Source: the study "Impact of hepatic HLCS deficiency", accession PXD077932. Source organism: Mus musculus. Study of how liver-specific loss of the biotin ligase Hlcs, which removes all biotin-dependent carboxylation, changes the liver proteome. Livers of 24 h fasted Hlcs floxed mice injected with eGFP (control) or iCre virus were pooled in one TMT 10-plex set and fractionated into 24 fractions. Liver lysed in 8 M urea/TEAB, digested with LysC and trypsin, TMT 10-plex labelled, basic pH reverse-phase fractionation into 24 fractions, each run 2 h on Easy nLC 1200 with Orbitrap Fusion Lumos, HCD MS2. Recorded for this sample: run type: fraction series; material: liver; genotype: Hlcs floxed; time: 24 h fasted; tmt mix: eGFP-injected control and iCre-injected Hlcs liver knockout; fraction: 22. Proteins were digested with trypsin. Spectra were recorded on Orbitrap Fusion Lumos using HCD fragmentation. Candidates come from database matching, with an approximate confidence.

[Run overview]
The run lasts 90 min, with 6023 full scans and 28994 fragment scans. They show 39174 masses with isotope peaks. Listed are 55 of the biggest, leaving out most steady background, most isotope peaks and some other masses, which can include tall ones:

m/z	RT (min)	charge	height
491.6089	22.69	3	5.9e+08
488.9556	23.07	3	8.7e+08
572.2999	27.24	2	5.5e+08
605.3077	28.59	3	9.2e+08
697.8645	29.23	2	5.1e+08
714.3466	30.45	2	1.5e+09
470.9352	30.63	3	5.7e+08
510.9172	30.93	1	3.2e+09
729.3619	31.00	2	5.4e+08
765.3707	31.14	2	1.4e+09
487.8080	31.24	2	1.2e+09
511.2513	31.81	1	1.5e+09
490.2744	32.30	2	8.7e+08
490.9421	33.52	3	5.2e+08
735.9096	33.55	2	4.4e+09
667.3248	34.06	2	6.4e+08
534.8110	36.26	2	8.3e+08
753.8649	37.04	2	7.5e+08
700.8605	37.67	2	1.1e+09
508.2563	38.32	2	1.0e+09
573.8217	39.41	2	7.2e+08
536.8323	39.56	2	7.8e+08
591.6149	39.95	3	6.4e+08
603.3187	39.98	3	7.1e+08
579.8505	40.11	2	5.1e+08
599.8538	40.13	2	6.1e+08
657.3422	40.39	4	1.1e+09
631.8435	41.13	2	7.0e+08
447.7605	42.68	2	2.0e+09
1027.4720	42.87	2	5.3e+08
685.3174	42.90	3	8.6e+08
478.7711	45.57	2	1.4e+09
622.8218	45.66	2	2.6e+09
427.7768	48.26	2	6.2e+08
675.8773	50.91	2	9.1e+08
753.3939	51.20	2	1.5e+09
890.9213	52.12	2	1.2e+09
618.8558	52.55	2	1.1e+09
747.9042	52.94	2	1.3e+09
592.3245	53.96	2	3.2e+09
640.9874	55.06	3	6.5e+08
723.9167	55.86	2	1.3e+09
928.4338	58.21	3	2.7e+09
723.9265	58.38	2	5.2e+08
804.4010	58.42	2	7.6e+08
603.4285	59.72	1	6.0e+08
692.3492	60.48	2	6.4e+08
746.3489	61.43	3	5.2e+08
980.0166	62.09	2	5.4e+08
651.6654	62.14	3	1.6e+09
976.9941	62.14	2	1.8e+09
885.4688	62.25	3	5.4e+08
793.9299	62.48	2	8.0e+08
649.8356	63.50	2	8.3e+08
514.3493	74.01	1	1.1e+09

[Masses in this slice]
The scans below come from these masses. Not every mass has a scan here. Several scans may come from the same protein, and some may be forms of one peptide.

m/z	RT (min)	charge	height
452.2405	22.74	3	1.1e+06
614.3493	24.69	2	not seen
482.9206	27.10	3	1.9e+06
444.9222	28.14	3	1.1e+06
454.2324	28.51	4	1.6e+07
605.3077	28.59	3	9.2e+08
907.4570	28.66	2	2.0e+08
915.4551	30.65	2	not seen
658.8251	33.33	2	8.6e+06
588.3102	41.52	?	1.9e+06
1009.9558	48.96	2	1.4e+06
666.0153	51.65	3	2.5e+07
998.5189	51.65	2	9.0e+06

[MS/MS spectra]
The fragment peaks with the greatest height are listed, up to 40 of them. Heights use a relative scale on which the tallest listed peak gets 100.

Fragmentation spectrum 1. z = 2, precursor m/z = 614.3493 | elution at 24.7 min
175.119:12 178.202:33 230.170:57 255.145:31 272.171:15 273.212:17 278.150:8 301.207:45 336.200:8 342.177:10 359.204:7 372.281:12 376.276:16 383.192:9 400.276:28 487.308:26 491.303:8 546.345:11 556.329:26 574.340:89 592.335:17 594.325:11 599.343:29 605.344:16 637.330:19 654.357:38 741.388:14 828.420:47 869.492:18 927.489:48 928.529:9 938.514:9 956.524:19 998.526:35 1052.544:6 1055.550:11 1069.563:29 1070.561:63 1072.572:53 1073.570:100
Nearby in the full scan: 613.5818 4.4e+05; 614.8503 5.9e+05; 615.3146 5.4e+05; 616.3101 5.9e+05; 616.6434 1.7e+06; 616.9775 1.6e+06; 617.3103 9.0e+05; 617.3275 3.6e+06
Fragment assignments:
- 175.12: y1 +R
- 272.17: y2 +P
- 359.20: y3 +S
- 654.36: y6 +PPT
- 741.39: y7 +S
- 828.42: y8 +S
- 927.49: y9 +V
- 301.21: b1 +[TMT6plex]-A
- 400.28: b2 +V
- 487.31: b3 +S
- 574.34: b4 +S
- 869.49: b7 +PPT
- 956.52: b8 +S
- 255.15: y2-NH3
- 342.18: y3-NH3
- 637.33: y6-NH3
- 556.33: b4-H2O
- 938.51: b8-H2O
- 273.21: a1
- 372.28: a2
- 546.35: a4
- 928.53: a8
- 605.34: precursor-H2O^2+
- 383.19: internal SPPT
- 230.17: intact tag
ID: [TMT6plex]-AVSSPPTSPR, secure, 99%
Source protein: Signal recognition particle subunit SRP72 (Srp72, F8VQC1)

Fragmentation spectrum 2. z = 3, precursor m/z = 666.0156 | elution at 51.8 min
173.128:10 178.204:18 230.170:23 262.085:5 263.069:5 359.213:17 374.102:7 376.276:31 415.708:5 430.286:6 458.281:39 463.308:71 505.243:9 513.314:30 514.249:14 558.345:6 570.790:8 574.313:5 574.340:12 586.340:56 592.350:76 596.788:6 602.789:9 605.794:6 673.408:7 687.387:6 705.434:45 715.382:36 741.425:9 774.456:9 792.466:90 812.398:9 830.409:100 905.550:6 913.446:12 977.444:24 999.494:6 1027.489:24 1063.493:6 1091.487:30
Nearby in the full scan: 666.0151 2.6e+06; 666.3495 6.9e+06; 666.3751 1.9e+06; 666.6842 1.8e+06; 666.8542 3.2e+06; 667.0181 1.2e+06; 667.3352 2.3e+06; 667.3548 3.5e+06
Fragment assignments:
- 376.28: y1 +K[TMT6plex]
- 463.31: y2 +S
- 592.35: y3 +E
- 705.43: y4 +L
- 792.47: y5 +S
- 905.55: y6 +L
- 359.21: b1 +[TMT6plex]-E
- 458.28: b2 +V
- 586.34: b3 +Q
- 715.38: b4 +E
- 830.41: b5 +D
- 977.44: b6 +M[Oxidation]
- 1091.49: b7 +N
- 574.34: y3-H2O
- 774.46: y5-H2O
- 812.40: b5-H2O
- 913.45: b6-CH4SO
- 1027.49: b7-CH4SO
- 430.29: a2
- 558.35: a3
- 687.39: a4
- 1063.49: a7
- 262.09: internal M[Oxidation]N
- 263.07: internal DM[Oxidation]
- 230.17: intact tag
ID: [TMT6plex]-EVQEDM[Oxidation]NLSLESK[TMT6plex], secure, 99%
Source protein: Cytochrome P450 7B1 (Cyp7b1, Q60991)

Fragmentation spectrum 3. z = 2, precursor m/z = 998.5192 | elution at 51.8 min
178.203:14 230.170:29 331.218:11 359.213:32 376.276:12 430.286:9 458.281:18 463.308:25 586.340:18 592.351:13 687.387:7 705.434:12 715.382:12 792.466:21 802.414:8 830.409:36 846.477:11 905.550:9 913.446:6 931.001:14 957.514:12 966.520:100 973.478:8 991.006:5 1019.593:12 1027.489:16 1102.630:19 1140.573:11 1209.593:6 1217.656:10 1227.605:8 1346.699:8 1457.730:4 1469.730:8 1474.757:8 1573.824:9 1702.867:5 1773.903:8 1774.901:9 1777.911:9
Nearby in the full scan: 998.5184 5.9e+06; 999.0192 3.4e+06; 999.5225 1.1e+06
Same neutral mass as scan 2, at another charge and at about the same time. The peaks in common include scan 2's b4, b5, y1, y2, y3, y4, y5 and y6.
Fragment assignments:
- 376.28: y1 +K[TMT6plex]
- 463.31: y2 +S
- 592.35: y3 +E
- 705.43: y4 +L
- 792.47: y5 +S
- 905.55: y6 +L
- 1019.59: y7 +N
- 359.21: b1 +[TMT6plex]-E
- 458.28: b2 +V
- 586.34: b3 +Q
- 715.38: b4 +E
- 830.41: b5 +D
- 1102.63: y8-CH4SO
- 1217.66: y9-CH4SO
- 1346.70: y10-CH4SO
- 1474.76: y11-CH4SO
- 1573.82: y12-CH4SO
- 913.45: b6-CH4SO
- 1027.49: b7-CH4SO
- 1140.57: b8-CH4SO
- 1227.61: b9-CH4SO
- 1469.73: b11-CH4SO
- 331.22: a1
- 430.29: a2
- 687.39: a4
- 802.41: a5
- 966.52: precursor-CH4SO^2+
- 230.17: intact tag
ID: [TMT6plex]-EVQEDM[Oxidation]NLSLESK[TMT6plex], secure, 99%
Source protein: Cytochrome P450 7B1 (Cyp7b1, Q60991)

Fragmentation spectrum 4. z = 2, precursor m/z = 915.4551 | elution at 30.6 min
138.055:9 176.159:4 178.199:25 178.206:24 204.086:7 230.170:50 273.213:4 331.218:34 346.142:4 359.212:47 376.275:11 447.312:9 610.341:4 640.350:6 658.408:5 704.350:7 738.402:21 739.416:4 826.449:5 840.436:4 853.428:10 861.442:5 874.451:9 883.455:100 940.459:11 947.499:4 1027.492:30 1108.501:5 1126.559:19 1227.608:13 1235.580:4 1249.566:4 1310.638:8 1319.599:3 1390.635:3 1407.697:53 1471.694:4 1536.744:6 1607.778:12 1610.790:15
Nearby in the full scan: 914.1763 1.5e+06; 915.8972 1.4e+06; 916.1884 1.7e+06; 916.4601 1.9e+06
Fragment assignments:
- 376.28: y1 +K[TMT6plex]
- 447.31: y2 +A
- 610.34: y3 +M[Dioxidation]
- 738.40: y4 +Q
- 853.43: y5 +D
- 940.46: y6 +S
- 1027.49: y7 +S
- 1126.56: y8 +V
- 1227.61: y9 +T
- 1471.69: y11 +PM[Oxidation]
- 359.21: b1 +[TMT6plex]-E
- 704.35: b4 +PM[Oxidation]T
- 1310.64: y10-CH4SO
- 1407.70: y11-CH4SO
- 640.35: b4-CH4SO
- 739.42: b5-CH4SO
- 826.45: b6-CH4SO
- 1319.60: b10-CH4SO
- 1390.64: b11-CH4SO
- 331.22: a1
- 883.46: precursor-CH4SO^2+
- 346.14: internal PM[Oxidation]T
- 230.17: intact tag
ID: [TMT6plex]-EPM[Oxidation]TVSSDQM[Dioxidation]AK[TMT6plex], probable, 85%
Source protein: Carbonic anhydrase 3 (Ca3, P16015)

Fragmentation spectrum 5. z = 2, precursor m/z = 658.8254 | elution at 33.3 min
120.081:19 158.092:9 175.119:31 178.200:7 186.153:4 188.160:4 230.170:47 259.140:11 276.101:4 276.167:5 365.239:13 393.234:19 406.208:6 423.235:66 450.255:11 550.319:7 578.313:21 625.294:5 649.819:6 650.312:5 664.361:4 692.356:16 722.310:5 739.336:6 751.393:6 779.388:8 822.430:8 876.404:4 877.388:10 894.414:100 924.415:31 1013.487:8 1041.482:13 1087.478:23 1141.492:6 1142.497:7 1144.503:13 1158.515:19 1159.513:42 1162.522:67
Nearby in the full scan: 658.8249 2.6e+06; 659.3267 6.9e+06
Fragment assignments:
- 175.12: y1 +R
- 276.17: y2 +T
- 423.24: y3 +F
- 625.29: y5 +SD
- 739.34: y6 +N
- 924.42: y8 +GQ
- 393.23: b1 +[TMT6plex]-Y
- 450.26: b2 +G
- 578.31: b3 +Q
- 692.36: b4 +N
- 779.39: b5 +S
- 894.41: b6 +D
- 1041.48: b7 +F
- 158.09: y1-NH3
- 259.14: y2-NH3
- 406.21: y3-NH3
- 722.31: y6-NH3
- 876.40: b6-H2O
- 877.39: b6-NH3
- 365.24: a1
- 550.32: a3
- 664.36: a4
- 751.39: a5
- 1013.49: a7
- 649.82: precursor-H2O^2+
- 650.31: precursor-NH3^2+
- 120.08: F immonium
- 230.17: intact tag
ID: [TMT6plex]-YGQNSDFTR, secure, 99%
Source protein: Signal recognition particle subunit SRP72 (Srp72, F8VQC1)

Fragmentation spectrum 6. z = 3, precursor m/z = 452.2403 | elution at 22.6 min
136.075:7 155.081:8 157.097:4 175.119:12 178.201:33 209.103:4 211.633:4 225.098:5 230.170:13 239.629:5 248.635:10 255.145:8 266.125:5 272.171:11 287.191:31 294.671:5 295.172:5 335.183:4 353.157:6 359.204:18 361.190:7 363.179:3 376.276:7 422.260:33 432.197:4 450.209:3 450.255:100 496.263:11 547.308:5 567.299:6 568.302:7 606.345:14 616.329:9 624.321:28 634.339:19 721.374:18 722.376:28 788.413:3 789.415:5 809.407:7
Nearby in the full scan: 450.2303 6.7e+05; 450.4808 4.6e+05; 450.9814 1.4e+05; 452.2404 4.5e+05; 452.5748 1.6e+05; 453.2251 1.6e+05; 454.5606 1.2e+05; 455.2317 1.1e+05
Fragment assignments:
- 175.12: y1 +R
- 272.17: y2 +P
- 359.20: y3 +S
- 496.26: y4 +H
- 248.64: y4^2+
- 567.30: y5 +A
- 624.32: y6 +G
- 721.37: y7 +P
- 361.19: y7^2+
- 287.19: b1 +[TMT6plex]-G
- 450.26: b2 +Y
- 547.31: b3 +P
- 634.34: b4 +S
- 788.41: b6 +PG
- 255.15: y2-NH3
- 239.63: y4-H2O^2+
- 616.33: b4-H2O
- 422.26: a2
- 606.35: a4
- 155.08: internal PG
- 209.10: internal AH
- 225.10: internal HS
- 266.13: internal GAH
- 353.16: internal GAHS
- 363.18: internal PGAH
- 450.21: internal PGAHS
- 136.08: Y immonium
- 230.17: intact tag
ID: [TMT6plex]-GYPSPGAHSPR, secure, 99%
Source protein: Tensin-2 (Tns2, Q8CGB6)

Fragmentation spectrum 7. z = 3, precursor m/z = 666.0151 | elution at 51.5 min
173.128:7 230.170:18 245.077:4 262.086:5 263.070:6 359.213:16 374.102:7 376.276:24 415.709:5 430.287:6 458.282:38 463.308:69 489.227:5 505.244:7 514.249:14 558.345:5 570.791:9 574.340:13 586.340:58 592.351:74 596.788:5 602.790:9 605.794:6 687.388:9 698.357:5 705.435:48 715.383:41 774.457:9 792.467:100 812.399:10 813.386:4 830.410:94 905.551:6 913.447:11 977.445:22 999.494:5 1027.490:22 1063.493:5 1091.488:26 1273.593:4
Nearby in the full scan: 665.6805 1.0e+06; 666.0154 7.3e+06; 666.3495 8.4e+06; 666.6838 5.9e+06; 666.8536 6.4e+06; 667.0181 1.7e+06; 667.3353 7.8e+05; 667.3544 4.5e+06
The same neutral mass as scan 3, in a different charge state and at about the same time. Recurring here: scan 3's b4, b5, y1, y2, y3, y4, y5 and y6.
Fragment assignments:
- 376.28: y1 +K[TMT6plex]
- 463.31: y2 +S
- 592.35: y3 +E
- 705.44: y4 +L
- 792.47: y5 +S
- 905.55: y6 +L
- 359.21: b1 +[TMT6plex]-E
- 458.28: b2 +V
- 586.34: b3 +Q
- 715.38: b4 +E
- 830.41: b5 +D
- 977.45: b6 +M[Oxidation]
- 1091.49: b7 +N
- 574.34: y3-H2O
- 774.46: y5-H2O
- 698.36: b4-NH3
- 812.40: b5-H2O
- 813.39: b5-NH3
- 913.45: b6-CH4SO
- 1027.49: b7-CH4SO
- 1273.59: b9-H2O
- 430.29: a2
- 558.35: a3
- 687.39: a4
- 1063.49: a7
- 245.08: internal ED
- 262.09: internal M[Oxidation]N
- 263.07: internal DM[Oxidation]
- 230.17: intact tag
ID: [TMT6plex]-EVQEDM[Oxidation]NLSLESK[TMT6plex], secure, 99%
Source protein: Cytochrome P450 7B1 (Cyp7b1, Q60991)

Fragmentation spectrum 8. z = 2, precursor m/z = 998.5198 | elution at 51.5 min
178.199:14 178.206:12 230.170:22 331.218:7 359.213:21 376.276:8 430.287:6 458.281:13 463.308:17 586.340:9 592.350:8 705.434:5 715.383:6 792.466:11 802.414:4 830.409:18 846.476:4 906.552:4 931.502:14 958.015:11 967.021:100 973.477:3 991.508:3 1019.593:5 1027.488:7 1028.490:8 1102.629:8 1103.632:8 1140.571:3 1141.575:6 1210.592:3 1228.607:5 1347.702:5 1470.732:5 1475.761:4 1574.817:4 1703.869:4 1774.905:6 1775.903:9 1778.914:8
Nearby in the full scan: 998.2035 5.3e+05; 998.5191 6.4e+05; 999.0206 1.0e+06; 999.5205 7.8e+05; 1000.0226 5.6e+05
Same neutral mass as scan 2, at another charge and at about the same time. Recurring here: scan 2's b3, b4, b5, y1, y2, y3, y4 and y5.
Fragment assignments:
- 376.28: y1 +K[TMT6plex]
- 463.31: y2 +S
- 592.35: y3 +E
- 705.43: y4 +L
- 792.47: y5 +S
- 1019.59: y7 +NL
- 359.21: b1 +[TMT6plex]-E
- 458.28: b2 +V
- 586.34: b3 +Q
- 715.38: b4 +E
- 830.41: b5 +D
- 1102.63: y8-CH4SO
- 1027.49: b7-CH4SO
- 1140.57: b8-CH4SO
- 331.22: a1
- 430.29: a2
- 802.41: a5
- 230.17: intact tag
- 1028.49: b7-CH4SO isotope
- 1103.63: y8-CH4SO isotope
ID: [TMT6plex]-EVQEDM[Oxidation]NLSLESK[TMT6plex], secure, 99%
Source protein: Cytochrome P450 7B1 (Cyp7b1, Q60991)

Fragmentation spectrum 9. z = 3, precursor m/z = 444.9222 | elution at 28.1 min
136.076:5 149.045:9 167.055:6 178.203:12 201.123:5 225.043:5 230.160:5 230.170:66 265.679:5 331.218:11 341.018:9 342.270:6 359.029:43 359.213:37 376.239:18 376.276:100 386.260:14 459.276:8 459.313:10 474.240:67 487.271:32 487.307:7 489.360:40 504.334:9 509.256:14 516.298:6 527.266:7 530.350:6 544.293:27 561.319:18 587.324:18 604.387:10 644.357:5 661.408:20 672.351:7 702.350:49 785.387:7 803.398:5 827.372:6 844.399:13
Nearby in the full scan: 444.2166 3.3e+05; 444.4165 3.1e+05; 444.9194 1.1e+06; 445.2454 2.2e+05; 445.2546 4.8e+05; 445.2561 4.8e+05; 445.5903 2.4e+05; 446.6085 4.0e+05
Fragment assignments:
- 376.28: y1 +K[TMT6plex]
- 489.36: y2 +L
- 604.39: y3 +D
- 661.41: y4 +G
- 359.21: b1 +[TMT6plex]-E
- 487.27: b2 +Q
- 544.29: b3 +G
- 672.35: b4 +Q
- 844.40: b6 +GD
- 527.27: b3-NH3
- 827.37: b6-NH3
- 331.22: a1
- 459.28: a2
- 516.30: a3
- 644.36: a4
- 230.17: intact tag
ID: [TMT6plex]-EQGQGDLK[TMT6plex], secure, 99%
Source protein: Signal recognition particle subunit SRP72 (Srp72, F8VQC1)

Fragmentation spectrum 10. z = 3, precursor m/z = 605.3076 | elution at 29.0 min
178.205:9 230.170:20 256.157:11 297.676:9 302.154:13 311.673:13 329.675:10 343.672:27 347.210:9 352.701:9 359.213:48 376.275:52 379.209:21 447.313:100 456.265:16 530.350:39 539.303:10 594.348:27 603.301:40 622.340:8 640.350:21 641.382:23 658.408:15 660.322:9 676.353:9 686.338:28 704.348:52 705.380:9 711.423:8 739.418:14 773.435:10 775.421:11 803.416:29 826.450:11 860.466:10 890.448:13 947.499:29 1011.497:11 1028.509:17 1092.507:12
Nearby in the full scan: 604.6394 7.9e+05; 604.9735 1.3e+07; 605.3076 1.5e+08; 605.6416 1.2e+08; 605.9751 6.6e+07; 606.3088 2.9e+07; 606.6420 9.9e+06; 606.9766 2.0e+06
Compared with scan 4, the neutral mass is about 15.99 Da lighter. Recurring here: scan 4's b1, b4, y1 and y2. Moved by the same mass: scan 4's y3 to 594.35, y7 to 1011.50.
Fragment assignments:
- 376.28: y1 +K[TMT6plex]
- 447.31: y2 +A
- 594.35: y3 +M[Oxidation]
- 297.68: y3^2+
- 1011.50: y7
- 359.21: b1 +[TMT6plex]-E
- 456.27: b2 +P
- 603.30: b3 +M[Oxidation]
- 704.35: b4 +T
- 803.42: b5 +V
- 890.45: b6 +S
- 1092.51: b8 +SD
- 530.35: y3-CH4SO
- 658.41: y4-CH4SO
- 705.38: y4-NH3
- 773.44: y5-CH4SO
- 860.47: y6-CH4SO
- 947.50: y7-CH4SO
- 539.30: b3-CH4SO
- 640.35: b4-CH4SO
- 686.34: b4-H2O
- 739.42: b5-CH4SO
- 826.45: b6-CH4SO
- 1028.51: b8-CH4SO
- 676.35: a4
- 775.42: a5
- 230.17: intact tag
ID: [TMT6plex]-EPM[Oxidation]TVSSDQM[Oxidation]AK[TMT6plex], secure, 99%
Source protein: Carbonic anhydrase 3 (Ca3, P16015)

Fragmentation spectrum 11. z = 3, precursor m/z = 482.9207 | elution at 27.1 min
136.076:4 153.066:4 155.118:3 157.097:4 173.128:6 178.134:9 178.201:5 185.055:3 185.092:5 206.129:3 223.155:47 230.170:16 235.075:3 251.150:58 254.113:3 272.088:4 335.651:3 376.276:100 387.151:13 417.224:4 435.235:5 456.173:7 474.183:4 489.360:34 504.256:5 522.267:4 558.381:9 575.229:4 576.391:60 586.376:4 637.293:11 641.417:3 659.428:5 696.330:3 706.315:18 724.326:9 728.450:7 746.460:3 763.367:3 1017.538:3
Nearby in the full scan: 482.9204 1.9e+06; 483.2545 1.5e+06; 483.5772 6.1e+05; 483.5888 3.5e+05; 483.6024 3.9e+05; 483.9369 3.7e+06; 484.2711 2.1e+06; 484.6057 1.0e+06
Fragment assignments:
- 376.28: y1 +K[TMT6plex]
- 489.36: y2 +L
- 576.39: y3 +S
- 251.15: b2 +HL
- 435.24: b4 +PS
- 522.27: b5 +S
- 637.29: b6 +D
- 724.33: b7 +S
- 558.38: y3-H2O
- 659.43: y4-CH4SO
- 746.46: y5-CH4SO
- 417.22: b4-H2O
- 504.26: b5-H2O
- 706.32: b7-H2O
- 223.16: a2
- 696.33: a7
- 157.10: internal PS-CO
- 185.09: internal PS
- 235.08: internal SM[Oxidation]
- 387.15: internal PSSD
- 474.18: internal PSSDS
- 230.17: intact tag
ID: HLPSSDSM[Oxidation]SLK[TMT6plex], secure, 99%
Source protein: Signal recognition particle subunit SRP72 (Srp72, F8VQC1)

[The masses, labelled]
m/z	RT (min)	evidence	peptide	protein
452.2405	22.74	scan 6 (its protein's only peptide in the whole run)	[TMT6plex]-GYPSPGAHSPR	Tns2 (rests on one peptide)
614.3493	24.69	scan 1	[TMT6plex]-AVSSPPTSPR	Srp72
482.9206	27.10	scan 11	HLPSSDSM[Oxidation]SLK[TMT6plex]	Srp72
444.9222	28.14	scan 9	[TMT6plex]-EQGQGDLK[TMT6plex]	Srp72
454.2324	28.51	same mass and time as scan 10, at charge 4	[TMT6plex]-EPM[Oxidation]TVSSDQM[Oxidation]AK[TMT6plex]	Ca3
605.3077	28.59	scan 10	[TMT6plex]-EPM[Oxidation]TVSSDQM[Oxidation]AK[TMT6plex]	Ca3
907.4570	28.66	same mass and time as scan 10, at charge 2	[TMT6plex]-EPM[Oxidation]TVSSDQM[Oxidation]AK[TMT6plex]	Ca3
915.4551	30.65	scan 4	[TMT6plex]-EPM[Oxidation]TVSSDQM[Dioxidation]AK[TMT6plex]	Ca3
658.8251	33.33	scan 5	[TMT6plex]-YGQNSDFTR	Srp72
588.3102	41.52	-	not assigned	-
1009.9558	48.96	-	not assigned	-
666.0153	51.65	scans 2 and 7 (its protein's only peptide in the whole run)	[TMT6plex]-EVQEDM[Oxidation]NLSLESK[TMT6plex]	Cyp7b1 (rests on one peptide)
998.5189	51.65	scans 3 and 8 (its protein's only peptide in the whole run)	[TMT6plex]-EVQEDM[Oxidation]NLSLESK[TMT6plex]	Cyp7b1 (rests on one peptide)

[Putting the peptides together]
- Scans 1, 5, 9 and 11: 4 peptides of Signal recognition particle subunit SRP72 (Srp72, F8VQC1). These scans cover residues 21-29, 505-515, 545-552 and 618-627 of its 671 residues.